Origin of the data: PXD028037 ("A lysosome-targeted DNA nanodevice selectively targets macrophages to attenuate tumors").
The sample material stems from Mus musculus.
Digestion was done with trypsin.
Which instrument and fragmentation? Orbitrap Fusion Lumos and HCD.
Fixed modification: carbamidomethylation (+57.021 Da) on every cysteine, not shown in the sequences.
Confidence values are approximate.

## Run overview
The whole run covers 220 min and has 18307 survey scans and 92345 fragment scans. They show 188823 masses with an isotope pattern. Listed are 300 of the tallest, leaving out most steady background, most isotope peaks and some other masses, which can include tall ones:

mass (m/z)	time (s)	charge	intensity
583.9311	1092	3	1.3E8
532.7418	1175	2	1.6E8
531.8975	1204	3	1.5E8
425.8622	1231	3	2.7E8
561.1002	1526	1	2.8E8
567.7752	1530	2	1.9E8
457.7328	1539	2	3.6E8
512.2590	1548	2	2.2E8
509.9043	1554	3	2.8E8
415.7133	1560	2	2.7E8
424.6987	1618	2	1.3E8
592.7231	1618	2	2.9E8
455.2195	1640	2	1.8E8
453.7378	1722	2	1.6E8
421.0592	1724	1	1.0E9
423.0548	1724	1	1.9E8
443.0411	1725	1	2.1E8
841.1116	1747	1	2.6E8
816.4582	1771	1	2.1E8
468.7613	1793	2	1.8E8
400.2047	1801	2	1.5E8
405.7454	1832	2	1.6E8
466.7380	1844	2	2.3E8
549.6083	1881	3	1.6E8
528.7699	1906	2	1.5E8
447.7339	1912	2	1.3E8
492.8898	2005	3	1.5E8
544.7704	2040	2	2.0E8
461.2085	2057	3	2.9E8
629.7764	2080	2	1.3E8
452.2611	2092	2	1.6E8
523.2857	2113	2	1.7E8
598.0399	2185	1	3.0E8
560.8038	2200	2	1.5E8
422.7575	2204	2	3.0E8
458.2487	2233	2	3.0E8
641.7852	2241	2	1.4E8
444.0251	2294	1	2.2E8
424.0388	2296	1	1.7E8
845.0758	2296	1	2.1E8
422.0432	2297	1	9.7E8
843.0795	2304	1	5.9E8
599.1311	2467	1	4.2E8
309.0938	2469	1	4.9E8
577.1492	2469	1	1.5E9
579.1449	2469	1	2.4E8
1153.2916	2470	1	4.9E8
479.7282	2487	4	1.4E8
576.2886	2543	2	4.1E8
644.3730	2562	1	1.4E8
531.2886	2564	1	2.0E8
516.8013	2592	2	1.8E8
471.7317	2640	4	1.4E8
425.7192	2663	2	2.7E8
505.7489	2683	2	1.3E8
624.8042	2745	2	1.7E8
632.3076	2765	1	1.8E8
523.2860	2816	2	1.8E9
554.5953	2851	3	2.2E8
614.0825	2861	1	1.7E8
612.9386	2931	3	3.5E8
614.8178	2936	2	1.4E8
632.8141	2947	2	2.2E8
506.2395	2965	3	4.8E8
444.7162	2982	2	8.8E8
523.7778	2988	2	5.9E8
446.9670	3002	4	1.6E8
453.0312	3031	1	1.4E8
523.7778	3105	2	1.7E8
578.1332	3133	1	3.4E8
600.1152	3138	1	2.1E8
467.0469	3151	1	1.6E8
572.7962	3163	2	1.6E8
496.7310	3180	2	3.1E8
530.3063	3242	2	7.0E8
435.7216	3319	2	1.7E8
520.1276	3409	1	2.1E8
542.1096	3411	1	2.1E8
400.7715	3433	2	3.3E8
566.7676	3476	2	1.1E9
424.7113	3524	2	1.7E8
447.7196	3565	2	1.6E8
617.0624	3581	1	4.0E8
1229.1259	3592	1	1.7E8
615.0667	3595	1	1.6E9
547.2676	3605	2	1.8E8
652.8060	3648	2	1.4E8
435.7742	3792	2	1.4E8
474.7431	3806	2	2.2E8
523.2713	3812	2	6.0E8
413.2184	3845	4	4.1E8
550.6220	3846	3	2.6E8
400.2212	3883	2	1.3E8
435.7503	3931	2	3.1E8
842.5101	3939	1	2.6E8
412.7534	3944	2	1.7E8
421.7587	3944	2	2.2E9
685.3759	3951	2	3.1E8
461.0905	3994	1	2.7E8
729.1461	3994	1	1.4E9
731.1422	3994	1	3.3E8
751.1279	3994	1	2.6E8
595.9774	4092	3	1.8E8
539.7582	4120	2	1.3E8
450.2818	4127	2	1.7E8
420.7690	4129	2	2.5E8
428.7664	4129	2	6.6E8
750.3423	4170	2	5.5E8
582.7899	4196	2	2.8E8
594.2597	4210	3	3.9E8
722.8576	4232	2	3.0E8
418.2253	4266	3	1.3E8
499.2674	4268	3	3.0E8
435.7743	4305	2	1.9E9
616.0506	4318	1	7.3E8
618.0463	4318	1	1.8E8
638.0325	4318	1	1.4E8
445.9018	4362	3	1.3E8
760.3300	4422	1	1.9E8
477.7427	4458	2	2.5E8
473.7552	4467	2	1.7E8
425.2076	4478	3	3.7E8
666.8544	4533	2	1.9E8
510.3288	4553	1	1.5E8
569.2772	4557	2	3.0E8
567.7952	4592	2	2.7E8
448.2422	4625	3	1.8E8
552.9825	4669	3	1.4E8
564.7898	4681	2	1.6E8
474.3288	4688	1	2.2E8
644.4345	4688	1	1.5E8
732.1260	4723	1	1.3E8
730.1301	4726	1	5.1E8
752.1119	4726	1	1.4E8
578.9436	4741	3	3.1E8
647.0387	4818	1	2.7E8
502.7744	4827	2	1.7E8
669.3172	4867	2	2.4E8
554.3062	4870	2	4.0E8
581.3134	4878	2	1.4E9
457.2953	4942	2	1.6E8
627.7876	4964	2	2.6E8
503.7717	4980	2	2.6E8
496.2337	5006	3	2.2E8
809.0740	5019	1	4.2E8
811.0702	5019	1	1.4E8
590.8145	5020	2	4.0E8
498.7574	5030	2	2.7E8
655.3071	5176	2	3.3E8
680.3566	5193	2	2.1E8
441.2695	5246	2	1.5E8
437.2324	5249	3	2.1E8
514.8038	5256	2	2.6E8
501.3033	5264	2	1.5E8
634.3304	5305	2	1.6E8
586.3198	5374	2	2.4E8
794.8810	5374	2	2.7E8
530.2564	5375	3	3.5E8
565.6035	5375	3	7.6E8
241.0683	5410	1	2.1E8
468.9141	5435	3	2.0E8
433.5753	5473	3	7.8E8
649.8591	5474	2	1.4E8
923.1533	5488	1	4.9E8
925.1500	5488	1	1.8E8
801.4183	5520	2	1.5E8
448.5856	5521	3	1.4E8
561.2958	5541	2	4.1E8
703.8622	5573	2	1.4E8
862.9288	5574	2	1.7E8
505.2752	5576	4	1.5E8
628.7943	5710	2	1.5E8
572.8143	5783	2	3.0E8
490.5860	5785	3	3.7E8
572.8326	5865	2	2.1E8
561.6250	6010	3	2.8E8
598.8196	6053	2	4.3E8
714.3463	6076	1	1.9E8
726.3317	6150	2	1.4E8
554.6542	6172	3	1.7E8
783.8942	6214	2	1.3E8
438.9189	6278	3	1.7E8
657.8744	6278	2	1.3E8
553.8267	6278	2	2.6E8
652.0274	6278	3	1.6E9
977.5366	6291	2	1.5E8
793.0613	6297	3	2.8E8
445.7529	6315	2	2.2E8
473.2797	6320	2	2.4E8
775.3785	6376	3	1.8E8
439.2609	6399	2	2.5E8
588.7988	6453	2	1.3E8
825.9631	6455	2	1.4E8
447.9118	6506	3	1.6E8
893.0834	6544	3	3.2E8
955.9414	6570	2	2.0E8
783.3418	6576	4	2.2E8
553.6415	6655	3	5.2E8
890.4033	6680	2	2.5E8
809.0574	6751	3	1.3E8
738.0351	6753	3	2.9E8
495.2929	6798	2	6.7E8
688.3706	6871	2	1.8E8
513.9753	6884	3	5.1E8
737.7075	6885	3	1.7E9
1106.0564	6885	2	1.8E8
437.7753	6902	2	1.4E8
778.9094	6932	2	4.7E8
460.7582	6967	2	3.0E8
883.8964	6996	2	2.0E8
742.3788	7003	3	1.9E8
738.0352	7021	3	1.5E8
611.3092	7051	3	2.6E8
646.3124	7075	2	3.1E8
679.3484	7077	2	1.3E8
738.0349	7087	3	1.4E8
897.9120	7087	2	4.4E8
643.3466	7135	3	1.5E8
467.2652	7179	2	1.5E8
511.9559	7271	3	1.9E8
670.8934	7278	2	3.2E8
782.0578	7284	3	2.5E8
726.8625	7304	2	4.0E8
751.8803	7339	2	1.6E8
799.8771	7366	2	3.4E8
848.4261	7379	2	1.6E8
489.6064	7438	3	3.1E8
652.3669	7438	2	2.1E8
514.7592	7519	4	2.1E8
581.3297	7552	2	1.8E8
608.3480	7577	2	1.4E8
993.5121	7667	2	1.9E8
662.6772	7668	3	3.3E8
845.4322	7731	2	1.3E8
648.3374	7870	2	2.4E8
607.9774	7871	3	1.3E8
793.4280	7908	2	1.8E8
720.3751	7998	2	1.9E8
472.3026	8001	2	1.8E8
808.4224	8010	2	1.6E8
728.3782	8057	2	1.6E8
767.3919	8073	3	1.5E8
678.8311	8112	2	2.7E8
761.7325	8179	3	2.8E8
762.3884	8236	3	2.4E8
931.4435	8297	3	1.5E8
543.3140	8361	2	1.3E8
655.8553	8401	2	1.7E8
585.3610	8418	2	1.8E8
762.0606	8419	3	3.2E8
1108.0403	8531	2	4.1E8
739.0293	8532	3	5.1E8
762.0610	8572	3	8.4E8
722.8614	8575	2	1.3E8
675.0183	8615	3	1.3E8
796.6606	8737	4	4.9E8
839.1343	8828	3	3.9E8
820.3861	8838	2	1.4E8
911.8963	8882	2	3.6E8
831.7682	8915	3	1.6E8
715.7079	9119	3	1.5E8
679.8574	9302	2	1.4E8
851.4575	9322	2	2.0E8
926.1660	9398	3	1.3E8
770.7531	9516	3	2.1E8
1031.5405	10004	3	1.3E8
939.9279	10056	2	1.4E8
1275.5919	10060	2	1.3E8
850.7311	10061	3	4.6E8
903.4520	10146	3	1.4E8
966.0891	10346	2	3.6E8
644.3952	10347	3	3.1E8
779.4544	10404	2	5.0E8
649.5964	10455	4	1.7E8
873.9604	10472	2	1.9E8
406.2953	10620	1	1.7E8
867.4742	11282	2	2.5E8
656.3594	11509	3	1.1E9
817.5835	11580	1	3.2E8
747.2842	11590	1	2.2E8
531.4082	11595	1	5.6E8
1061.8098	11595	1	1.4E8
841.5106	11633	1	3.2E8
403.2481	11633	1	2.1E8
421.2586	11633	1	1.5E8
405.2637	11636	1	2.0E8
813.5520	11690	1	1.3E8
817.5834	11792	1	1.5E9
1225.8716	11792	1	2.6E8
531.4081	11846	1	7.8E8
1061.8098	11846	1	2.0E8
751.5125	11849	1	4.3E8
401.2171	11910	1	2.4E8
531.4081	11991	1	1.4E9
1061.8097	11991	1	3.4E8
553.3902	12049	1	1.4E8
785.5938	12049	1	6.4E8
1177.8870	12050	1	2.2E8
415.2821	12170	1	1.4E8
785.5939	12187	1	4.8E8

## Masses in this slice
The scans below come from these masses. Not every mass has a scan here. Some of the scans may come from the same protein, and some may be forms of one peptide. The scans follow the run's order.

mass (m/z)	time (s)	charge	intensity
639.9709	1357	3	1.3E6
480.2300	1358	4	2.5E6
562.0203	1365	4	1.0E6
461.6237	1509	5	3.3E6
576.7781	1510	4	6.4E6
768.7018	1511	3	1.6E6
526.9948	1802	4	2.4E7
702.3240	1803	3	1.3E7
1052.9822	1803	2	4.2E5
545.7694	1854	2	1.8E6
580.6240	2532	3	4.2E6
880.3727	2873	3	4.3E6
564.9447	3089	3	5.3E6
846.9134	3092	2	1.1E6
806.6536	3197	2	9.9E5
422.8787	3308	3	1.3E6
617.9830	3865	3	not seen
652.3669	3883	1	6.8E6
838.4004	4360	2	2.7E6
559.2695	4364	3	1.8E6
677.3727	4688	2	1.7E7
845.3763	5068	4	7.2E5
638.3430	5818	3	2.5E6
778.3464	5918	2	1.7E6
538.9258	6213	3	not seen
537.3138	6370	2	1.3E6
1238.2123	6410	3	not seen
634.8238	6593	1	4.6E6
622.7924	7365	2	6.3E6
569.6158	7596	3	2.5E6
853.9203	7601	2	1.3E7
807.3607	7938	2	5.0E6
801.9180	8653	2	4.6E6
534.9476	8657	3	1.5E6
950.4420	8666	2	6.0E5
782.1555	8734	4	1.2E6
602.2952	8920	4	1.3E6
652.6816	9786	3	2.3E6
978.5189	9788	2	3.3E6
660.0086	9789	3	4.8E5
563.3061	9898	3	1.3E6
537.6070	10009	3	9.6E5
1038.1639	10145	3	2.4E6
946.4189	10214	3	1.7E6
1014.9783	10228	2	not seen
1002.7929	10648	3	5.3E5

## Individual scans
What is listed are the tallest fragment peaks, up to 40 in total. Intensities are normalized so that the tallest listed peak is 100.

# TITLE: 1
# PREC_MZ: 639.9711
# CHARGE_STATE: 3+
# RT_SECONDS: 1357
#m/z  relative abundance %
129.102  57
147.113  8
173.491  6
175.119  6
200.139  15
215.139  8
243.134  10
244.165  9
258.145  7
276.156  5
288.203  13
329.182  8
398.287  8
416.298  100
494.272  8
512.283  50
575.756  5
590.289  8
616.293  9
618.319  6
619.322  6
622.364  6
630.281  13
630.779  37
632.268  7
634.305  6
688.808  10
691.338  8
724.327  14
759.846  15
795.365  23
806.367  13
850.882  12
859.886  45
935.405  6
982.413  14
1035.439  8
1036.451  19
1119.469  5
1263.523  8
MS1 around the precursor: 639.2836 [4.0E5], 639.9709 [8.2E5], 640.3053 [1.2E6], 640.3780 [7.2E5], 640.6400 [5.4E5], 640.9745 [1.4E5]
Best hit: AKEAAALGSHGSCSSEVEK - 99%
Protein: V-type proton ATPase subunit G 1 (Atp6v1g1, Q9CR51)
Marked peaks:
  129.102 y1-H2O
  147.113 y1
  200.139 b2
  258.145 y2-H2O
  276.156 y2
  329.182 b3
  616.293 y18+++
  632.268 y12++
  688.808 y13++
  724.327 y14++
  759.846 y15++
  795.365 y16++
  850.882 y17-H2O++
  859.886 y17++
  982.413 y9
  1119.469 y10
  1263.523 y12

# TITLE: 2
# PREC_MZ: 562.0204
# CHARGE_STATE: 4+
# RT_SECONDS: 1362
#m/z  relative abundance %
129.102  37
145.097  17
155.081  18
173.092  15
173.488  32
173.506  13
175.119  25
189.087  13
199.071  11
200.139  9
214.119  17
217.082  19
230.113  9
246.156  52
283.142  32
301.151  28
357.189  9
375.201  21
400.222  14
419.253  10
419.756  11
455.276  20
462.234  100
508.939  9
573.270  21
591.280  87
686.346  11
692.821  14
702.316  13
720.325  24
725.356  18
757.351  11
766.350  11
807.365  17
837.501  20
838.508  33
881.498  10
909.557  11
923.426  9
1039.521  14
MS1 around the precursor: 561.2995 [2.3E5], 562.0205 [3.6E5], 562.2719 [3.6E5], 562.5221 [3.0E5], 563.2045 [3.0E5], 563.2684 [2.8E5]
Best hit: ATQVGEKPPKDESASEESEAR - 99%
Protein: Vasodilator-stimulated phosphoprotein (Vasp, P70460)
Marked peaks:
  145.097 a2
  155.081 b2-H2O
  173.092 b2
  175.119 y1
  189.087 internal ES-CO
  199.071 internal ES-H2O
  217.082 internal ES
  230.113 internal TQ
  246.156 y2
  283.142 b3-H2O
  301.151 b3
  357.189 y3-H2O
  375.201 y3
  400.222 b4
  462.234 y4
  573.270 y5-H2O
  591.280 y5
  702.316 y6-H2O
  720.325 y6
  725.356 y20+++
  757.351 y14-H2O++
  766.350 y14++
  923.426 y17++

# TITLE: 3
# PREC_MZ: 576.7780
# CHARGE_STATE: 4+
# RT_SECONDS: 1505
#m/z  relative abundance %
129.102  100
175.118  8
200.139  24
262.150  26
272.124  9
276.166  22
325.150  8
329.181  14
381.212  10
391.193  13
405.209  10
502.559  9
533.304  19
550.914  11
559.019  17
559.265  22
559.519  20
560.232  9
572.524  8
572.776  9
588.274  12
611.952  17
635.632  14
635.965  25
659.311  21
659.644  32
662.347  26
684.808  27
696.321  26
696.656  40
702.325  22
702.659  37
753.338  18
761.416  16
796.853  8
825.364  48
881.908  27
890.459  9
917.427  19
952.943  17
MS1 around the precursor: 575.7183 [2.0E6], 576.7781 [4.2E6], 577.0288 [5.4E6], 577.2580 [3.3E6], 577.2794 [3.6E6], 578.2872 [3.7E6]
Compared with scan 1, this peptide measures about 386.19 Da heavier. The peaks in common include that scan's b2 and b3. Shifted by that mass, divided by the ion's charge: that scan's y1 to 533.304 (y4 here), y2 to 662.347 (y5 here), y12++ to 825.364 (y15++ here), y13++ to 881.908 (y16++ here), y14++ to 917.427 (y17++ here).
Best hit: AKEAAALGSHGSCSSEVEKETR - 99%
Protein: V-type proton ATPase subunit G 1 (Atp6v1g1, Q9CR51)
Marked peaks:
  175.118 y1
  200.139 b2
  272.124 internal EAA
  276.166 y2
  329.181 b3
  381.212 y6++
  405.209 y3
  502.559 y13+++
  533.304 y4
  559.019 y21++++
  559.265 y21++++ 13C
  559.519 y21++++ 13C2
  572.524 precursor-NH3++++
  572.776 precursor-NH3++++ 13C
  588.274 y16+++
  611.952 y17+++
  635.632 y18+++
  635.965 y18+++ 13C
  659.311 y19+++
  659.644 y19+++ 13C
  662.347 y5
  684.808 y12++
  702.325 y20+++
  702.659 y20+++ 13C
  753.338 y13++
  761.416 y6
  796.853 y14++
  825.364 y15++
  881.908 y16++
  890.459 y7
  917.427 y17++
  952.943 y18++

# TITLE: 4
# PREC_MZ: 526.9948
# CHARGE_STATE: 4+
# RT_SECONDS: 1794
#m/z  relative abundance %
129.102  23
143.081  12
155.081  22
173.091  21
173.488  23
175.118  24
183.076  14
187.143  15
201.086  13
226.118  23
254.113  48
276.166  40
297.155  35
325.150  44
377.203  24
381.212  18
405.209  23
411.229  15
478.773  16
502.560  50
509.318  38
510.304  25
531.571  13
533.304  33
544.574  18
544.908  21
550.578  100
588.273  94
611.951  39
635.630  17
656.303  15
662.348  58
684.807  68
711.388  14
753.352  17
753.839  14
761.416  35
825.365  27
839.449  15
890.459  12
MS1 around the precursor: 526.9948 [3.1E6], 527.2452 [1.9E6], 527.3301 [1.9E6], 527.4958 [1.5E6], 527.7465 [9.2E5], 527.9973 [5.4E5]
Relative to scan 3, this peptide measures about 199.13 Da lighter. Recurring here: that scan's y6++, y7, y12++, y13+++, y15++, y16+++, y17+++ and y18+++.
Best hit: EAAALGSHGSCSSEVEKETR - 99%
Protein: V-type proton ATPase subunit G 1 (Atp6v1g1, Q9CR51)
Marked peaks:
  143.081 internal AA
  173.091 a2
  175.118 y1
  183.076 b2-H2O
  201.086 b2
  254.113 b3-H2O
  276.166 y2
  325.150 b4-H2O
  381.212 y6++
  405.209 y3
  502.560 y13+++
  531.571 y14+++
  533.304 y4
  550.578 y15+++
  588.273 y16+++
  611.951 y17+++
  635.630 y18+++
  656.303 y11++
  662.348 y5
  684.807 y12++
  761.416 y6
  825.365 y15++
  890.459 y7

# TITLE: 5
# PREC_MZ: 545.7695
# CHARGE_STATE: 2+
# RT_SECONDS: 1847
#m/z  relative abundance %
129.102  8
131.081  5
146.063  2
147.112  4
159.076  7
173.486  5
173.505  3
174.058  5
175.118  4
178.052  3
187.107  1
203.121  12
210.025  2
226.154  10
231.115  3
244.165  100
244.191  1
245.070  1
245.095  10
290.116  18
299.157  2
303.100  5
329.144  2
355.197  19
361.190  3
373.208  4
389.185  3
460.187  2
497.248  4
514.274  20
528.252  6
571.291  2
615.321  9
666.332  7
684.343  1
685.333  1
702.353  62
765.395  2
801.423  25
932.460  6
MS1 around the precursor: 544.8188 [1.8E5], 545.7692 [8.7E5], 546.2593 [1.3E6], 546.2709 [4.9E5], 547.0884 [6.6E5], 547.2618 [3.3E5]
Best hit: SAMVSTPQNR - 99%
Protein: Chitinase-like protein 3 (Chil3, O35744)
Marked peaks:
  131.081 a2
  159.076 b2
  175.118 y1
  187.107 internal VS
  203.121 internal MV-CO
  231.115 internal MV
  290.116 b3
  299.157 y5-H2O++
  361.190 a4
  389.185 b4
  497.248 y4-NH3
  514.274 y4
  615.321 y5
  684.343 y6-H2O
  685.333 y6-NH3
  702.353 y6
  801.423 y7
  932.460 y8

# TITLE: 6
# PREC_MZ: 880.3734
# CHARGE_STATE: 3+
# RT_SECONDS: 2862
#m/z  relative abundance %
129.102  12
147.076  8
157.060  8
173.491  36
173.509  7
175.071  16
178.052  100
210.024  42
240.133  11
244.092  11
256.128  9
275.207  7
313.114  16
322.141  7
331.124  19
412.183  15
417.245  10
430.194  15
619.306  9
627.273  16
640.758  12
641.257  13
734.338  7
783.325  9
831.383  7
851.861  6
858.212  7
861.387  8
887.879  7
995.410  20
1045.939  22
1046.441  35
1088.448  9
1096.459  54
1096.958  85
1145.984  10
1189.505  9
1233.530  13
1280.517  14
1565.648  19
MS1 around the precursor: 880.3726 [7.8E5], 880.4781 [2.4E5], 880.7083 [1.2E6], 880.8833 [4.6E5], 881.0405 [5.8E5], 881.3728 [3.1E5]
Best hit: SSSSVTTSEAHPSTPCSSDDSDLER - 99%
Protein: Vasodilator-stimulated phosphoprotein (Vasp, P70460)
Marked peaks:
  147.076 a2
  157.060 b2-H2O
  175.071 b2
  244.092 b3-H2O
  331.124 b4-H2O
  417.245 y3
  430.194 b5-H2O
  619.306 y5
  640.758 y11++
  641.257 y11++ 13C
  734.338 y6
  783.325 y14++
  851.861 y15++
  995.410 y18++
  1045.939 y19++
  1046.441 y19++ 13C
  1096.459 y20++
  1096.958 y20++ 13C
  1145.984 y21++
  1189.505 y22++
  1280.517 y11
  1565.648 y14

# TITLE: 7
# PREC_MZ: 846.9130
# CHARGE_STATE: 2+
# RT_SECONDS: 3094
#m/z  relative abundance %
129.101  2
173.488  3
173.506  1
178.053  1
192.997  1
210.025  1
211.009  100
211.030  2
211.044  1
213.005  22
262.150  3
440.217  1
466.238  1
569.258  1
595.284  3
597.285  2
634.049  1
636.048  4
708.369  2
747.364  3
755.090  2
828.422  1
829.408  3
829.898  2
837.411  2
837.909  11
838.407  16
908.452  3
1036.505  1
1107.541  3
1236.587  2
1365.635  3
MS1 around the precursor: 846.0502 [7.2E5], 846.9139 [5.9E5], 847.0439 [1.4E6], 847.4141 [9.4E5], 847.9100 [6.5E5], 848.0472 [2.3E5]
Best hit: QAKEEAQAEIEQYR - 99%
Protein: V-type proton ATPase subunit G 1 (Atp6v1g1, Q9CR51)
Marked peaks:
  440.217 b4-NH3
  466.238 y3
  569.258 b5-NH3
  595.284 y4
  708.369 y5
  747.364 y12++
  837.411 y6
  837.909 precursor-H2O++
  838.407 precursor-NH3++
  908.452 y7
  1036.505 y8
  1107.541 y9
  1236.587 y10
  1365.635 y11

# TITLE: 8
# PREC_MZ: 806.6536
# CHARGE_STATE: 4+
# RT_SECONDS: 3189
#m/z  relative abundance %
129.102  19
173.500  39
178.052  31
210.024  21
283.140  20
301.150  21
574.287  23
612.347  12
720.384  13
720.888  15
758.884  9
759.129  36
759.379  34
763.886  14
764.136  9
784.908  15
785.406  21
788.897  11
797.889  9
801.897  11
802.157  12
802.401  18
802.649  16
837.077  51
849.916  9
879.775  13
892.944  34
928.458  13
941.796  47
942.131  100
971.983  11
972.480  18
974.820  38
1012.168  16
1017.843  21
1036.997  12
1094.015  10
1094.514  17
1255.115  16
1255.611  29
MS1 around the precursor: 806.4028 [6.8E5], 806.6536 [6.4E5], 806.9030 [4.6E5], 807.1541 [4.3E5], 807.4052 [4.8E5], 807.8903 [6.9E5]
Best hit: ATQVGEKPPKDESASEESEARLPAQSEPVR isolated at M+1 - 90%
Protein: Vasodilator-stimulated phosphoprotein (Vasp, P70460)
Marked peaks:
  283.140 b3-H2O
  301.150 b3
  612.347 y11++
  720.384 y13++
  720.888 y13++ 13C
  784.908 y14++
  785.406 y14++ 13C
  801.897 precursor-H2O++++
  837.077 y23+++
  879.775 y24+++
  892.944 y16++
  928.458 y17++
  941.796 y26+++
  942.131 y26+++ 13C
  971.983 y18++
  972.480 y18++ 13C
  974.820 y27+++
  1094.015 y20++
  1094.514 y20++ 13C
  1255.115 y23++
  1255.611 y23++ 13C

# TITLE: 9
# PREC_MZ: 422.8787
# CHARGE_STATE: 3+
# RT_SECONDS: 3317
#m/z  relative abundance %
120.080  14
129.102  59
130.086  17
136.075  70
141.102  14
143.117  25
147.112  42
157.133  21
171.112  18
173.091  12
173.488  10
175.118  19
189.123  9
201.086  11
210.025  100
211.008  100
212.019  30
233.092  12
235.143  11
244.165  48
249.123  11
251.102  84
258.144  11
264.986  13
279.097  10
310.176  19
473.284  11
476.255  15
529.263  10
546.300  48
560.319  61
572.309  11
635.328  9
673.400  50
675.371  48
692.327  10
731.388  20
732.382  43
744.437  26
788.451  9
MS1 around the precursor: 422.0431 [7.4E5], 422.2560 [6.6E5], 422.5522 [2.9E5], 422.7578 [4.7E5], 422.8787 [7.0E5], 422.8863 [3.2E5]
Best hit: DYEALN[Deamidated]GLKDK - 60%
Protein: Chitinase-like protein 3 (Chil3, O35744), if the peptide is right
Marked peaks:
  129.102 y1-H2O
  130.086 y1-NH3
  136.075 immonium Y
  147.112 y1
  251.102 a2
  279.097 b2
  675.371 y6
  788.451 y7

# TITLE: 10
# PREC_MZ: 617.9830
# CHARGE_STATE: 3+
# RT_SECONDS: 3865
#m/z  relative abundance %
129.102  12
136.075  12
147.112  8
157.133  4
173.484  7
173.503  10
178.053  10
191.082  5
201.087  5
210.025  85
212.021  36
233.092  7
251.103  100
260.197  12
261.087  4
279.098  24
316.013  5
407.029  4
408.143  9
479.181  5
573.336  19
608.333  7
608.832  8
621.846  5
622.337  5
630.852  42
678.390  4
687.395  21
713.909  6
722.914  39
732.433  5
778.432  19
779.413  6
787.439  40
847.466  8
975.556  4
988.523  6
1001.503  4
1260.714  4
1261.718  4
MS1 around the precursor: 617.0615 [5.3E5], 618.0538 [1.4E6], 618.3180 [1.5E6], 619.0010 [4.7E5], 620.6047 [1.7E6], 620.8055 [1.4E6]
Best hit: DYEALN[Deamidated]GLKDKNTELK - 99%
Protein: Chitinase-like protein 3 (Chil3, O35744)
Marked peaks:
  136.075 immonium Y
  147.112 y1
  251.103 a2
  260.197 y2
  261.087 b2-H2O
  279.098 b2
  408.143 b3
  479.181 b4
  573.336 y10++
  621.846 y11-H2O++
  622.337 y11-NH3++
  630.852 y11++
  678.390 y12-H2O++
  687.395 y12++
  713.909 y13-H2O++
  722.914 y13++
  732.433 y6
  778.432 y14-H2O++
  787.439 y14++
  847.466 y7
  975.556 y8
  1260.714 y11
  1261.718 y11 13C

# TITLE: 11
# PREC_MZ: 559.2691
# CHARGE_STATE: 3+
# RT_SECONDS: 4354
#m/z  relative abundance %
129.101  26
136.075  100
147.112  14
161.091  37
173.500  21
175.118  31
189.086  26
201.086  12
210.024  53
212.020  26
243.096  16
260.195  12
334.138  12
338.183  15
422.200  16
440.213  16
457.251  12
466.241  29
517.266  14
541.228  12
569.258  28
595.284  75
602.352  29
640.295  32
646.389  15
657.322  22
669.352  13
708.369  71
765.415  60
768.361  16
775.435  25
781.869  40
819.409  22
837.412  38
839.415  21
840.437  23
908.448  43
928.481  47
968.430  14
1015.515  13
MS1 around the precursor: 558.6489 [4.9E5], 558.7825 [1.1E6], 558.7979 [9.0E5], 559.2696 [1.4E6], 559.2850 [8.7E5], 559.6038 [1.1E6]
Against scan 7, this peptide measures about 17.03 Da lighter. Recurring here: that scan's y3, y4, y5, y6 and y7.
Best hit: [Gln->pyro-Glu]-QAKEEAQAEIEQYR - 99%
Protein: V-type proton ATPase subunit G 1 (Atp6v1g1, Q9CR51)
Marked peaks:
  136.075 immonium Y
  175.118 y1
  201.086 internal EA
  338.183 y2
  422.200 b4-H2O
  440.213 b4
  466.241 y3
  569.258 b5
  595.284 y4
  640.295 b6
  708.369 y5
  837.412 y6
  908.448 y7
  968.430 b9
Probable co-eluting peptide: TSYYENVIK, 2+, precursor 558.78. Ions: y1 147.112, b2 189.086, y2 260.195, y5 602.352, y6 765.415, y7 928.481, y8 1015.515

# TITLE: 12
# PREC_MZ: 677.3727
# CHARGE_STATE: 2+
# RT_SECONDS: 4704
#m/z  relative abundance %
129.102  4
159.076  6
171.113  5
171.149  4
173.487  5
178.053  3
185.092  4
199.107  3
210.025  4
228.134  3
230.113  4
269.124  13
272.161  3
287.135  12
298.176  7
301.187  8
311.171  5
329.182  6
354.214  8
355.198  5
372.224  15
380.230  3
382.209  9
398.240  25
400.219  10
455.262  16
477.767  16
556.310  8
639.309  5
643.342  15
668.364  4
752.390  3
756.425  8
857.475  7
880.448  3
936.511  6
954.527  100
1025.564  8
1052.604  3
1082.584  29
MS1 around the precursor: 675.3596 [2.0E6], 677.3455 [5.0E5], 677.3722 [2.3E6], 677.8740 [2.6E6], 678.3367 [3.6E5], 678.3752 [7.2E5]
Best hit: TGIGAPTISTGPPGK - 99%
Protein: Chitinase-like protein 3 (Chil3, O35744)
Marked peaks:
  129.102 y1-H2O
  159.076 b2
  171.113 internal GI
  199.107 internal PT
  228.134 internal GIG
  272.161 b3
  301.187 y3
  311.171 b4-H2O
  329.182 b4
  372.224 a5
  380.230 y4-H2O
  382.209 b5-H2O
  398.240 y4
  400.219 b5
  455.262 y5
  477.767 y10++
  556.310 y6
  643.342 y7
  668.364 precursor-H2O++
  756.425 y8
  857.475 y9
  936.511 y10-H2O
  954.527 y10
  1025.564 y11
  1082.584 y12

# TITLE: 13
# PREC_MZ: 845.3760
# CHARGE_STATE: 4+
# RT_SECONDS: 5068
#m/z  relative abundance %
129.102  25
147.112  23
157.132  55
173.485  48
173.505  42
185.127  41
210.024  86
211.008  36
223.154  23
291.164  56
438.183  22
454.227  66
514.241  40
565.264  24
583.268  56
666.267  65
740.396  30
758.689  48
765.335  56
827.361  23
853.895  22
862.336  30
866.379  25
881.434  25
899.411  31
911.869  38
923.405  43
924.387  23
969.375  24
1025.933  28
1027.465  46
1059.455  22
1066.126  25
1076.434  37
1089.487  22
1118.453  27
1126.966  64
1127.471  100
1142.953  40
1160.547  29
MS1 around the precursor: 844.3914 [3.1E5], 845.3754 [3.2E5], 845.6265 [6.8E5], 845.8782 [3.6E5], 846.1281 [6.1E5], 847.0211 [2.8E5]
Best hit: LADNQNKDQVTTLDVHVCDCEGTVNNCMK - 99%
Protein: Cadherin-1 (Cdh1, P09803)
Marked peaks:
  129.102 y1-H2O
  147.112 y1
  157.132 a2
  185.127 b2
  438.183 y3
  514.241 b9++
  666.267 y5
  765.335 y6
  827.361 y21+++
  862.336 y14++
  866.379 y7
  899.411 b8
  911.869 y15++
  923.405 y8
  969.375 y16++
  1025.933 y17++
  1027.465 b9
  1076.434 y18++
  1118.453 y19-NH3++
  1126.966 y19++
  1127.471 y19++ 13C

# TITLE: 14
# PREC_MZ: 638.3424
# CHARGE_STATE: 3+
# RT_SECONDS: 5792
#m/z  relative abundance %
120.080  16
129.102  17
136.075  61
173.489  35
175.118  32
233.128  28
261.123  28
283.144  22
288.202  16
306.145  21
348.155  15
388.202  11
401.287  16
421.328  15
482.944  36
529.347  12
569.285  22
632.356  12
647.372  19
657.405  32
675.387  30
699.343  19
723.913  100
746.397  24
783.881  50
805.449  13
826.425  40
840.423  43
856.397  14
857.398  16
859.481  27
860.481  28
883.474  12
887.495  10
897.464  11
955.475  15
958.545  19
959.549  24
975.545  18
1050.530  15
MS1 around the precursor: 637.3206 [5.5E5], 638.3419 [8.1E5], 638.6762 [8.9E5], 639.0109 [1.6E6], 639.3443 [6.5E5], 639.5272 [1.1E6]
Best hit: KMQPDQQVVINCAIIR - 99%
Protein: Vasodilator-stimulated phosphoprotein (Vasp, P70460)
Marked peaks:
  175.118 y1
  288.202 y2
  388.202 b3
  401.287 y3
  632.356 y5
  746.397 y6
  856.397 b7
  859.481 y7
  860.481 y7 13C
  955.475 b8
  958.545 y8

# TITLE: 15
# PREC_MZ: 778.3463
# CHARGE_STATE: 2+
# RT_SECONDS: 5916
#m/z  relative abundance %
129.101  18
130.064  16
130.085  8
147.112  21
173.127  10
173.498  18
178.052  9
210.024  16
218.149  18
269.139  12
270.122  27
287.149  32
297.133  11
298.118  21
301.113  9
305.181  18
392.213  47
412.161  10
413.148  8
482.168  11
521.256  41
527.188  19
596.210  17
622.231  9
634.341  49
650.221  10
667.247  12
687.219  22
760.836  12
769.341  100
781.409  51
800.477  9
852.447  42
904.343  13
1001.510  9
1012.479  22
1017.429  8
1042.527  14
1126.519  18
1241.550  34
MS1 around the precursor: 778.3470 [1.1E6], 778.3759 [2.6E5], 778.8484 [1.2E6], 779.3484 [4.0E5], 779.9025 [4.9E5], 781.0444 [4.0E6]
Best hit: QWN[Deamidated]NCAFLESSAK - 99%
Protein: Ras-related protein Rap-1b (Rap1b, Q99JI6)
Marked peaks:
  129.101 y1-H2O
  130.085 y1-NH3
  147.112 y1
  218.149 y2
  287.149 a2
  297.133 b2-H2O
  298.118 b2-NH3
  305.181 y3
  392.213 y4
  412.161 b3-H2O
  413.148 b3-NH3
  521.256 y5
  527.188 b4-NH3
  634.341 y6
  687.219 b5-NH3
  769.341 precursor-H2O++
  781.409 y7
  852.447 y8
  904.343 b7-H2O
  1012.479 y9
  1017.429 b8-H2O
  1126.519 y10
  1241.550 y11

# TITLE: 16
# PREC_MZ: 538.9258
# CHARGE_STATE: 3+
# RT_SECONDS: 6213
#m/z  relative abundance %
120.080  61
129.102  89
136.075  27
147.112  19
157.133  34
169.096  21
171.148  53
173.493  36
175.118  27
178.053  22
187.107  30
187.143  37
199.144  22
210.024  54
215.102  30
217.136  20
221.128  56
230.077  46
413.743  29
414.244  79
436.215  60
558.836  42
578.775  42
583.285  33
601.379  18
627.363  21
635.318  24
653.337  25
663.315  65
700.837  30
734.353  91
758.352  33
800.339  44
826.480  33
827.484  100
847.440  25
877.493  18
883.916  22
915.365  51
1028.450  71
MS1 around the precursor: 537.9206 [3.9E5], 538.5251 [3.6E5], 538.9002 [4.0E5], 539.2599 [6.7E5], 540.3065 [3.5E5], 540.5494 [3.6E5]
Best hit: VDMLKLDGCFSSSR - 99%
Protein: Alpha-N-acetylgalactosaminidase (Naga, Q9QWR8)
Marked peaks:
  120.080 immonium F
  175.118 y1
  187.107 a2
  215.102 b2
  436.215 y4
  578.775 y10++
  583.285 y5
  635.318 y11++
  700.837 y12++
  758.352 y13++
  800.339 y7
  915.365 y8
  1028.450 y9

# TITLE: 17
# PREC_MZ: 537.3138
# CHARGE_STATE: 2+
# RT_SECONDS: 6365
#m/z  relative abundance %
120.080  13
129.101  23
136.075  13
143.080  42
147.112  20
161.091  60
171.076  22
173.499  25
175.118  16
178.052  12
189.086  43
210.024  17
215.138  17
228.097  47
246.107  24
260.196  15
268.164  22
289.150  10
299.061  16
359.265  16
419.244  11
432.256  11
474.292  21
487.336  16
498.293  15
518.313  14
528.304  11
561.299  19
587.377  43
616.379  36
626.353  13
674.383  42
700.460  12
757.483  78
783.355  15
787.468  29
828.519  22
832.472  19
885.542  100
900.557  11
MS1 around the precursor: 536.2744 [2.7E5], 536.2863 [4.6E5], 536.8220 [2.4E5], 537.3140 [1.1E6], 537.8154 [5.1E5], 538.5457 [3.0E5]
Best hit: STGAGIIDVIK - 99%
Protein: Chitinase-like protein 3 (Chil3, O35744)
Marked peaks:
  129.101 y1-H2O
  147.112 y1
  161.091 a2
  171.076 b2-H2O
  189.086 b2
  228.097 b3-H2O
  246.107 b3
  260.196 y2
  359.265 y3
  474.292 y4
  528.304 precursor-H2O++
  587.377 y5
  700.460 y6
  757.483 y7
  828.519 y8
  885.542 y9

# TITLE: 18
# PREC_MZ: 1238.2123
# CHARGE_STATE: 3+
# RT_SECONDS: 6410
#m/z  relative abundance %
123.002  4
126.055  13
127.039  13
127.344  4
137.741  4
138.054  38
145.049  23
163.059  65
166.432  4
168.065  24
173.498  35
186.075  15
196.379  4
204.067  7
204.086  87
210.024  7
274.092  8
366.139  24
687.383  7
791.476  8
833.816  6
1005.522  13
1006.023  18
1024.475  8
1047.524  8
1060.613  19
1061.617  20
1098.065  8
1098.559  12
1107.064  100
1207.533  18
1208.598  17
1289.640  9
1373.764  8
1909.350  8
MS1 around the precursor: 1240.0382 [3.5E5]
Best hit: unknown

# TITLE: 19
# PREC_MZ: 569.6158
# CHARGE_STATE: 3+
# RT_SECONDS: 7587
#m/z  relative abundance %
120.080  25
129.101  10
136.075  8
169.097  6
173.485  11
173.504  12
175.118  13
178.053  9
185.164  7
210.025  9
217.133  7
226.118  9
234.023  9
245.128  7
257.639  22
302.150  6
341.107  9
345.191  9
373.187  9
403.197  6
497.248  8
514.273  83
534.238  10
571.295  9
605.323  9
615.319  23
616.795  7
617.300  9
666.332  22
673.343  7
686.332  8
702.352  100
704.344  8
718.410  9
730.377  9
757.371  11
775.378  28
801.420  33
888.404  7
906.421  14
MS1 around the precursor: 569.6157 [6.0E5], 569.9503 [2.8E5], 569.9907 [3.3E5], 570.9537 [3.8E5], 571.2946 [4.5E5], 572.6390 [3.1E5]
Relative to scan 5, the neutral mass is about 616.30 Da heavier. Shared peaks include scan 5's y1, y4, y5, y6 and y7. Moved by the same mass: scan 5's b2 to 775.378 (b8 here), b3 to 906.421 (b9 here).
Best hit: FGPAPFSAMVSTPQNR - 98%
Protein: Chitinase-like protein 3 (Chil3, O35744)
Marked peaks:
  120.080 immonium F
  169.097 internal PA
  175.118 y1
  217.133 internal PF-CO
  226.118 internal PQ
  245.128 internal PF
  257.639 y4++
  302.150 b3
  345.191 a4
  373.187 b4
  403.197 internal APFS
  497.248 y4-NH3
  514.273 y4
  534.238 internal PFSAM
  615.319 y5
  617.300 b6
  686.332 b7-H2O
  702.352 y6
  704.344 b7
  757.371 b8-H2O
  775.378 b8
  801.420 y7
  888.404 b9-H2O
  906.421 b9

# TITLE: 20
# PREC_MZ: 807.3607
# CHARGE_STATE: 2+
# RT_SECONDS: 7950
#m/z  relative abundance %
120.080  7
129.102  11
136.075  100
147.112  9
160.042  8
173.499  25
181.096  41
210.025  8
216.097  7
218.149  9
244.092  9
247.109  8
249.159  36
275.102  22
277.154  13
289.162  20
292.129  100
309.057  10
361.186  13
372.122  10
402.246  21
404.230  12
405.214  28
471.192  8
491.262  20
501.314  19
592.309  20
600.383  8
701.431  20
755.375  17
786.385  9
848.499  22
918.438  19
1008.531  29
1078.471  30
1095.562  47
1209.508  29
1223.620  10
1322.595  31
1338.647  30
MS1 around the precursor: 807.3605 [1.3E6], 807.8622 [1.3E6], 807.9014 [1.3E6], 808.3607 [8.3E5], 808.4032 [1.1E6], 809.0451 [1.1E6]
Best hit: YQLMCYYTSWAK - 99%
Protein: Chitinase-like protein 3 (Chil3, O35744) (or a close relative)
Marked peaks:
  129.102 y1-H2O
  136.075 immonium Y
  147.112 y1
  218.149 y2
  275.102 b2-NH3
  292.129 b2
  404.230 y3
  405.214 b3
  491.262 y4
  592.309 y5
  755.375 y6
  918.438 y7
  1078.471 y8
  1209.508 y9
  1322.595 y10

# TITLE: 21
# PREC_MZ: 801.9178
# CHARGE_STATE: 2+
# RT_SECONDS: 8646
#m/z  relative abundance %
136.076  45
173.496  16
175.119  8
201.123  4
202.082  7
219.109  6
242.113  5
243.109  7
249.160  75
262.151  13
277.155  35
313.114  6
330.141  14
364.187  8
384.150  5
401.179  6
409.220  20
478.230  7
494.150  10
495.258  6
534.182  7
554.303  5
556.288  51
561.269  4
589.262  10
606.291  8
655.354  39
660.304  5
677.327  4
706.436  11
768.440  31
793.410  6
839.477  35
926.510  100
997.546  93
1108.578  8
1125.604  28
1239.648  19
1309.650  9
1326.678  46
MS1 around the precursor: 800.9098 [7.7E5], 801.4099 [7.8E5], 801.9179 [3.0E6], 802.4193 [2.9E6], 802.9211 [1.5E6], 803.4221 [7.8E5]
Best hit: YLSNQASALVFFSR - 99%
Protein: Alpha-N-acetylgalactosaminidase (Naga, Q9QWR8)
Marked peaks:
  136.076 immonium Y
  175.119 y1
  201.123 internal LS
  202.082 internal SN
  243.109 internal NQ
  249.160 a2
  262.151 y2
  277.155 b2
  330.141 internal SNQ
  364.187 b3
  401.179 internal SNQA
  409.220 y3
  478.230 b4
  554.303 y10-H2O++
  556.288 y4
  589.262 b5-NH3
  606.291 b5
  655.354 y5
  660.304 b6-NH3
  677.327 b6
  768.440 y6
  793.410 precursor-NH3++
  839.477 y7
  926.510 y8
  997.546 y9
  1108.578 y10-NH3
  1125.604 y10
  1239.648 y11
  1309.650 y12-NH3
  1326.678 y12

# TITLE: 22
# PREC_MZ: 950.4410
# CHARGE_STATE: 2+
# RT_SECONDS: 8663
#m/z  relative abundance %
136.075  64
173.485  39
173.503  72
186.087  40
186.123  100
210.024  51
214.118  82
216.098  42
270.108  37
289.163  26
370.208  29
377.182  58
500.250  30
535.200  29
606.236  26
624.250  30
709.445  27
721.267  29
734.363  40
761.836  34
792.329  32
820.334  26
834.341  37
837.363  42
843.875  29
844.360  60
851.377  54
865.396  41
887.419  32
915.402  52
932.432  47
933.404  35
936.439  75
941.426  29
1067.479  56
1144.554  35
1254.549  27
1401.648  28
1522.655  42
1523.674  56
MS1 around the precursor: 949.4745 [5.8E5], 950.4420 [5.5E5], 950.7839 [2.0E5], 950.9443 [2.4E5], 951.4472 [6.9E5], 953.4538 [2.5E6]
Best hit: no confident match

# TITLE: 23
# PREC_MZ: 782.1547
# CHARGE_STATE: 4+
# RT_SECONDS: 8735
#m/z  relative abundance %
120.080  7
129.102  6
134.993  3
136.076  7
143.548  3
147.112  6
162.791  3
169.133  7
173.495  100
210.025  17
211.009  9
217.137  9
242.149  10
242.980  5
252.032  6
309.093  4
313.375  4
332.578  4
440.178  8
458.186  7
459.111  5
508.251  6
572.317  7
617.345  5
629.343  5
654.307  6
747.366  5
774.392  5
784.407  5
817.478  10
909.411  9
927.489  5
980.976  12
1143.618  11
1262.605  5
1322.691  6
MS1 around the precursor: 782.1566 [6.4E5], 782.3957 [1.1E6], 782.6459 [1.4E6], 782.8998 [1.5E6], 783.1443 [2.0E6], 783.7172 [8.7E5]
Best hit: unassigned

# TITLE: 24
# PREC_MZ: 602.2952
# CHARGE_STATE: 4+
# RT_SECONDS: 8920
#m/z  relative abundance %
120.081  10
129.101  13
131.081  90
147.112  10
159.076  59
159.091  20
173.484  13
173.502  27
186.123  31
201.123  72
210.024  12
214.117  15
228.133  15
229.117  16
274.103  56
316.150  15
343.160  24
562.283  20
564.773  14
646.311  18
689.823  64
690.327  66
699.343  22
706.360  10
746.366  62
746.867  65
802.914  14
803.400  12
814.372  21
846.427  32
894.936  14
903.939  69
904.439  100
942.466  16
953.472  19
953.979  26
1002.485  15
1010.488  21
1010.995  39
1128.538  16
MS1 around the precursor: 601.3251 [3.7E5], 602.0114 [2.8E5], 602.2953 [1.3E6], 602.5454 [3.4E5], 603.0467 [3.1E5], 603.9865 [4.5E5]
Best hit: SADLNVDSIISYWKDHGAASEK - 99%
Protein: Chitinase-like protein 3 (Chil3, O35744)
Marked peaks:
  129.101 y1-H2O
  131.081 a2
  147.112 y1
  159.076 b2
  159.091 immonium W
  186.123 internal NV-CO
  201.123 internal SI
  214.117 internal NV
  228.133 internal LN
  229.117 internal DL
  274.103 b3
  316.150 internal DSI
  343.160 internal DLN
  562.283 y6
  564.773 y10++
  646.311 y11++
  689.823 y12++
  690.327 y12++ 13C
  699.343 y7
  746.366 y13++
  746.867 y13++ 13C
  802.914 y14++
  814.372 y8
  846.427 y15++
  894.936 y16-H2O++
  903.939 y16++
  904.439 y16++ 13C
  942.466 y9
  953.472 y17++
  953.979 y17++ 13C
  1010.488 y18++
  1010.995 y18++ 13C
  1128.538 y10

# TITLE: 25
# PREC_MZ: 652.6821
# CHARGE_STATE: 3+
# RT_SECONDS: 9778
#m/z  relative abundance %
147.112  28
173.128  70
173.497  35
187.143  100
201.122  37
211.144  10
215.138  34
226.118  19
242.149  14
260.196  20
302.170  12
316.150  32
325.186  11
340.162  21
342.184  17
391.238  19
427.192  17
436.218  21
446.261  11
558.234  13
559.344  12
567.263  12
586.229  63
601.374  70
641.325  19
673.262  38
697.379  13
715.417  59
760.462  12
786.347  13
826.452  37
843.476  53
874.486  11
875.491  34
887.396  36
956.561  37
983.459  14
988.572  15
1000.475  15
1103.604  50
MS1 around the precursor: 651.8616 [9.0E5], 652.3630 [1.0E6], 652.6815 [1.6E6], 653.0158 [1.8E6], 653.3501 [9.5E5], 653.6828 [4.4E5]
Best hit: TISPQNMDILQNPLMIK - 99%
Protein: Alpha-N-acetylgalactosaminidase (Naga, Q9QWR8)
Marked peaks:
  147.112 y1
  173.128 internal IS-CO
  187.143 a2
  201.122 internal IS
  211.144 internal PL
  215.138 b2
  226.118 internal PQ
  242.149 internal LQ
  260.196 y2
  302.170 b3
  325.186 internal NPL
  340.162 internal PQN
  342.184 internal PLM
  391.238 y3
  427.192 internal SPQN
  586.229 internal PQNMD
  601.374 y5
  641.325 b6
  715.417 y6
  826.452 y7-NH3
  843.476 y7
  887.396 b8
  956.561 y8
  1000.475 b9

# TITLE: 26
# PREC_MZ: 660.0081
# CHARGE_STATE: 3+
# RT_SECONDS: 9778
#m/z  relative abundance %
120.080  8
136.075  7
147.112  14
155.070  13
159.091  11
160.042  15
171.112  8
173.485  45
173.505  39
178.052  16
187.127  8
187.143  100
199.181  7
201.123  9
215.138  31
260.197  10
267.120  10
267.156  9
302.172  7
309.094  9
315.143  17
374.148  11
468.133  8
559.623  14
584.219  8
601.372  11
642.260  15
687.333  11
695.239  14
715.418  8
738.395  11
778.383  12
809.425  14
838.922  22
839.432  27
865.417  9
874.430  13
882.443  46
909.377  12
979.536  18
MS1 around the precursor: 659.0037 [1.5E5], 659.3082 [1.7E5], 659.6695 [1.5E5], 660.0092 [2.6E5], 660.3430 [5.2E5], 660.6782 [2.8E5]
Best hit: TISPQNMDILQNPLMIK, carrying a sodium ion in place of a proton (+21.982 Da) at an undetermined site - 40%
Protein: Alpha-N-acetylgalactosaminidase (Naga, Q9QWR8), if the peptide is right
Marked peaks:
  147.112 y1
  187.143 a2
  215.138 b2
  260.197 y2
  302.172 b3
  374.148 internal QNM
  559.623 y14+++
  601.372 y5
  715.418 y6
  838.922 y14++
  882.443 y15++
  909.377 b8

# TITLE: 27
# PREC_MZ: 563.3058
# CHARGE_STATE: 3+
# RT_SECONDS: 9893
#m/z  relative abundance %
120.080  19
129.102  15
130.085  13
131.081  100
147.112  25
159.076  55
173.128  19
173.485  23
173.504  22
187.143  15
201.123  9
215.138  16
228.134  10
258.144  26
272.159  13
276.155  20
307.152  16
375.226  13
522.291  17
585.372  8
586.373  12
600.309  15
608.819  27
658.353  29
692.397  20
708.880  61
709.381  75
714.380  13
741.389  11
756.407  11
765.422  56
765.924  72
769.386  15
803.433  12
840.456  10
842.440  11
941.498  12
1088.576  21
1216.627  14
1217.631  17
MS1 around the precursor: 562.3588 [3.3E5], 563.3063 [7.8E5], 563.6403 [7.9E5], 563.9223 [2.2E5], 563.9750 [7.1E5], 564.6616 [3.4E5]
Best hit: unknown

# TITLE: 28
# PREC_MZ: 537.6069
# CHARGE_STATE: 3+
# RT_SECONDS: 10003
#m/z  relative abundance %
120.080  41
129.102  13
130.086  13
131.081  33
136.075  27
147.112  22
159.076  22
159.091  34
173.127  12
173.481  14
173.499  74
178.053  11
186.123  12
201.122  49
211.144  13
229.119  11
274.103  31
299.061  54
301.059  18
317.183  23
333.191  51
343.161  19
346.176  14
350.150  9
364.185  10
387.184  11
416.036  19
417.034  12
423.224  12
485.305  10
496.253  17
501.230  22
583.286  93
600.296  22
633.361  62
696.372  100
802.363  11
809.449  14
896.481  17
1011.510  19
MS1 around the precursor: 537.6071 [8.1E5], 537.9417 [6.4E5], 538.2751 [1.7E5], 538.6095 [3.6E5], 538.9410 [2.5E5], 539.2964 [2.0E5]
Relative to scan 24, this peptide measures about 795.35 Da lighter. Recurring here: that scan's b2, b3 and y1. Shifted by that mass: that scan's y10 to 333.191 (y2 here).
Best hit: SADLNVDSIISYWK - 99%
Protein: Chitinase-like protein 3 (Chil3, O35744)
Marked peaks:
  129.102 y1-H2O
  130.086 y1-NH3
  131.081 a2
  136.075 immonium Y
  147.112 y1
  159.076 b2
  159.091 immonium W
  173.127 internal SI-CO
  201.122 internal SI
  229.119 internal DL
  274.103 b3
  333.191 y2
  343.161 internal DLN
  346.176 internal ISY-H2O
  350.150 internal YW
  364.185 internal ISY
  387.184 b4
  496.253 y3
  501.230 b5
  583.286 y4
  600.296 b6
  696.372 y5
  802.363 b8
  809.449 y6
  896.481 y7
  1011.510 y8

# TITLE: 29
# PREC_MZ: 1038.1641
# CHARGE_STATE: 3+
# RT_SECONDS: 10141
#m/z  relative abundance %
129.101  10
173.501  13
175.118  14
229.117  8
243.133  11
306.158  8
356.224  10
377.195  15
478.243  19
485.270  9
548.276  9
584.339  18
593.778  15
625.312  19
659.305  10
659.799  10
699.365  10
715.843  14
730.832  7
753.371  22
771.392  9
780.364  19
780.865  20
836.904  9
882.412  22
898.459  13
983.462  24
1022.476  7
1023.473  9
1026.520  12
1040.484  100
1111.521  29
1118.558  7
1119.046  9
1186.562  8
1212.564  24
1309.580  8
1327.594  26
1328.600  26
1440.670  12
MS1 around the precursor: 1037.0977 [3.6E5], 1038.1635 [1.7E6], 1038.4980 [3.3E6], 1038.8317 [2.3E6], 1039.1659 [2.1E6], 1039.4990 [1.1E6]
Best hit: KQVEVDAQQCMLEILDTAGTEQFTAMR - 99%
Protein: Ras-related protein Rap-1b (Rap1b, Q99JI6)
Marked peaks:
  175.118 y1
  229.117 internal VE
  243.133 internal LE
  306.158 y2
  356.224 b3
  377.195 y3
  478.243 y4
  485.270 b4
  584.339 b5
  593.778 b10++
  625.312 y5
  659.305 b11++
  699.365 b6
  715.843 b12++
  753.371 y6
  780.364 b13++
  780.865 b13++ 13C
  836.904 b14++
  882.412 y7
  898.459 b8
  983.462 y8
  1022.476 y9-H2O
  1023.473 y9-H2O 13C
  1026.520 b9
  1040.484 y9
  1111.521 y10
  1186.562 b10
  1212.564 y11
  1309.580 y12-H2O
  1327.594 y12
  1328.600 y12 13C
  1440.670 y13

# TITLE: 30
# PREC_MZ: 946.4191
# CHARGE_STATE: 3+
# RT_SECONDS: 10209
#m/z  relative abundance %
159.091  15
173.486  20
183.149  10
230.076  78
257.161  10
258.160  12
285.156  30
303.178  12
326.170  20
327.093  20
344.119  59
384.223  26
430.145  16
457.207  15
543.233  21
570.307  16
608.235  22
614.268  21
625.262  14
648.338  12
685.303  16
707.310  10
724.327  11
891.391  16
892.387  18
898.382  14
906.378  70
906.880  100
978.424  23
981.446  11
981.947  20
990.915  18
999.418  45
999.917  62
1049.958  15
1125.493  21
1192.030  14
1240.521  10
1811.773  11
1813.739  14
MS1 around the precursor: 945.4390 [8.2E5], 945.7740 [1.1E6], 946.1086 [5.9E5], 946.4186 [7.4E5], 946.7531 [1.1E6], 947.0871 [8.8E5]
Best hit: DNNLGGAVVWPLDMDDFSGSFCHQR - 90%
Protein: Chitinase-like protein 3 (Chil3, O35744)
Marked peaks:
  159.091 immonium W
  230.076 b2
  285.156 internal NLG
  303.178 y2
  326.170 internal PLD
  327.093 b3-NH3
  344.119 b3
  457.207 b4
  625.262 b7-NH3
  724.327 b8-NH3
  891.391 y7
  892.387 y7 13C
  906.378 y15++
  906.880 y15++ 13C
  978.424 y8
  990.915 y16-NH3++
  999.418 y16++
  999.917 y16++ 13C
  1125.493 y9
  1240.521 y10

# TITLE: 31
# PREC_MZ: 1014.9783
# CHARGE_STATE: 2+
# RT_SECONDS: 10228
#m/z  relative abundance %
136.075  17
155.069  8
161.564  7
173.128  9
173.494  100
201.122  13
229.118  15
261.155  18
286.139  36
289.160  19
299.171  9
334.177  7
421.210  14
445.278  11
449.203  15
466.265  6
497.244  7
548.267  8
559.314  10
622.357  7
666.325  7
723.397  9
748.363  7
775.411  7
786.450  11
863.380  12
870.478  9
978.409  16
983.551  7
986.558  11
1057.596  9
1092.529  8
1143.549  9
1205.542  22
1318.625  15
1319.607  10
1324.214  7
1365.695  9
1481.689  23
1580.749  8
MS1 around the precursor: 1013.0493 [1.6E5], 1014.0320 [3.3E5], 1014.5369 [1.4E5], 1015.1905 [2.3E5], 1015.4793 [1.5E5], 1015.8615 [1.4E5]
Best hit: DLGYVYLNIDDCWIGGR - 99%
Protein: Alpha-N-acetylgalactosaminidase (Naga, Q9QWR8)
Marked peaks:
  136.075 immonium Y
  201.122 a2
  229.118 b2
  286.139 b3
  289.160 y3
  334.177 internal LGY
  421.210 a4
  449.203 b4
  548.267 b5
  748.363 y6
  863.380 y7
  978.409 y8
  1205.542 y10
  1318.625 y11
  1481.689 y12
  1580.749 y13
Probable co-eluting peptide: TVPPAVTGVTFLSGGQSEEEASINLNAINK, 3+, precursor 1015.19. Ions: y2 261.155, y4 445.278, b5 466.265, y7 786.450, y9 986.558, y10 1057.596

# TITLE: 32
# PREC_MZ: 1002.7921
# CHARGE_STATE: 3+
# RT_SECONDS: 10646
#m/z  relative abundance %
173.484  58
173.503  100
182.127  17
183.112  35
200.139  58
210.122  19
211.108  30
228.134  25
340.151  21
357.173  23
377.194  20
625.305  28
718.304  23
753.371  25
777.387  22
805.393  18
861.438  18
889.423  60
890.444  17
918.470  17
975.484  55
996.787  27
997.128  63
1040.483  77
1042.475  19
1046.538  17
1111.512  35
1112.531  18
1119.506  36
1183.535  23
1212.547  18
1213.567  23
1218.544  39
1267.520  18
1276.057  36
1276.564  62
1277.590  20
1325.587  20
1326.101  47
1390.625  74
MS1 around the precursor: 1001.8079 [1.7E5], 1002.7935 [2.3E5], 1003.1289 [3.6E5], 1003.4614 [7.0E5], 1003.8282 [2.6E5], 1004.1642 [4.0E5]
Best hit: QVEVDAQQCMLEILDTAGTEQFTAMR plus a sodium ion in place of a proton (+21.982 Da), site not determined - 40%
Protein: Ras-related protein Rap-1b (Rap1b, Q99JI6), if the peptide is right
Marked peaks:
  200.139 a2
  210.122 b2-H2O
  211.108 b2-NH3
  228.134 b2
  340.151 b3-NH3
  357.173 b3
  377.194 y3
  625.305 y5
  753.371 y6
  777.387 y14++
  996.787 precursor-H2O+++
  997.128 precursor-NH3+++
  1040.483 y9
  1111.512 y10
  1212.547 y11
  1218.544 y21++
  1267.520 y22-NH3++
  1276.057 y22++
  1276.564 y22++ 13C
  1325.587 y23++

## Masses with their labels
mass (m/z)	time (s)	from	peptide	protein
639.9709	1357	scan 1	AKEAAALGSHGSCSSEVEK	Atp6v1g1
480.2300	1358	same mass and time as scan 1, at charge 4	AKEAAALGSHGSCSSEVEK	Atp6v1g1
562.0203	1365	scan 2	ATQVGEKPPKDESASEESEAR	Vasp
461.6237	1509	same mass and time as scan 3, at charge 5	AKEAAALGSHGSCSSEVEKETR	Atp6v1g1
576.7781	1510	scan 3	AKEAAALGSHGSCSSEVEKETR	Atp6v1g1
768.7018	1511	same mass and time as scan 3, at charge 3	AKEAAALGSHGSCSSEVEKETR	Atp6v1g1
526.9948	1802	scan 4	EAAALGSHGSCSSEVEKETR	Atp6v1g1
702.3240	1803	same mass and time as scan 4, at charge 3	EAAALGSHGSCSSEVEKETR	Atp6v1g1
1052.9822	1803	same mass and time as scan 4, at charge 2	EAAALGSHGSCSSEVEKETR	Atp6v1g1
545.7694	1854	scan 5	SAMVSTPQNR	Chil3
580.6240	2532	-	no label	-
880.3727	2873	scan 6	SSSSVTTSEAHPSTPCSSDDSDLER	Vasp
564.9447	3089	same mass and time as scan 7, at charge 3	QAKEEAQAEIEQYR	Atp6v1g1
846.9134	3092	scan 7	QAKEEAQAEIEQYR	Atp6v1g1
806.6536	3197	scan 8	ATQVGEKPPKDESASEESEARLPAQSEPVR isolated at M+1	Vasp
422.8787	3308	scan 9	DYEALN[Deamidated]GLKDK (uncertain)	Chil3, if the peptide is right
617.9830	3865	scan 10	DYEALN[Deamidated]GLKDKNTELK	Chil3
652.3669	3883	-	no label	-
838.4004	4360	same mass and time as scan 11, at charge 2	[Gln->pyro-Glu]-QAKEEAQAEIEQYR	Atp6v1g1
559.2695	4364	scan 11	[Gln->pyro-Glu]-QAKEEAQAEIEQYR	Atp6v1g1
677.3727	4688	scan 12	TGIGAPTISTGPPGK	Chil3
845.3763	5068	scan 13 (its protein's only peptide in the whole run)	LADNQNKDQVTTLDVHVCDCEGTVNNCMK	Cdh1 (rests on one peptide)
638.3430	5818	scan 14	KMQPDQQVVINCAIIR	Vasp
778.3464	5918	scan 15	QWN[Deamidated]NCAFLESSAK	Rap1b
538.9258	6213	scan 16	VDMLKLDGCFSSSR	Naga
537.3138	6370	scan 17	STGAGIIDVIK	Chil3
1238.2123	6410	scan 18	no label	-
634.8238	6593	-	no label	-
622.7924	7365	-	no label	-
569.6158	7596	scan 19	FGPAPFSAMVSTPQNR	Chil3
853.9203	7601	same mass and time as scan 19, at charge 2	FGPAPFSAMVSTPQNR	Chil3
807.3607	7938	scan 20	YQLMCYYTSWAK	Chil3 (or a close relative)
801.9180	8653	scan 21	YLSNQASALVFFSR	Naga
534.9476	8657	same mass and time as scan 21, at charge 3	YLSNQASALVFFSR	Naga
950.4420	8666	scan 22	no label	-
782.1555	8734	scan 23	no label	-
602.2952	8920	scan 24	SADLNVDSIISYWKDHGAASEK	Chil3
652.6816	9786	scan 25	TISPQNMDILQNPLMIK	Naga
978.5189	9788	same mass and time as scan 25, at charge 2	TISPQNMDILQNPLMIK	Naga
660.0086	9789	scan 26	TISPQNMDILQNPLMIK with a sodium ion in place of a proton (+21.982 Da); the site is not settled (only a guess)	Naga, if the peptide is right
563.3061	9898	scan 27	no label	-
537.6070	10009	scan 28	SADLNVDSIISYWK	Chil3
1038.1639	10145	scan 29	KQVEVDAQQCMLEILDTAGTEQFTAMR	Rap1b
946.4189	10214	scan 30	DNNLGGAVVWPLDMDDFSGSFCHQR	Chil3
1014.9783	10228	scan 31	DLGYVYLNIDDCWIGGR	Naga
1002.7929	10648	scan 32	QVEVDAQQCMLEILDTAGTEQFTAMR, carrying a sodium ion in place of a proton (+21.982 Da) at an undetermined site (only a guess)	Rap1b, if the peptide is right

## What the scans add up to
- Scans 1, 3, 4, 7 and 11: 4 peptides of V-type proton ATPase subunit G 1 (Atp6v1g1, Q9CR51). These scans cover residues 35-48 and 57-78 of its 118 residues.
- Scans 2, 6, 8 and 14: 4 peptides of Vasodilator-stimulated phosphoprotein (Vasp, P70460). These scans cover residues 53-68, 273-302 and 317-341 of its 375 residues.
- Scans 5, 10, 12, 17, 19, 20, 24, 28 and 30: 9 peptides of Chitinase-like protein 3 (Chil3, O35744). These scans cover residues 22-33, 76-91, 101-116, 182-192, 238-259, 279-293 and 351-375 of its 398 residues. 1 of the peptides could also come from a close relative. Scan 9 may belong here too.
- Scans 15 and 29: 2 peptides of Ras-related protein Rap-1b (Rap1b, Q99JI6). These scans cover residues 42-68 and 137-149 of its 184 residues. Scan 32 may belong here too.
- Scans 16, 21, 25 and 31: 4 peptides of Alpha-N-acetylgalactosaminidase (Naga, Q9QWR8). These scans cover residues 69-85, 150-163, 288-304 and 330-343 of its 415 residues. Scan 26 may belong here too.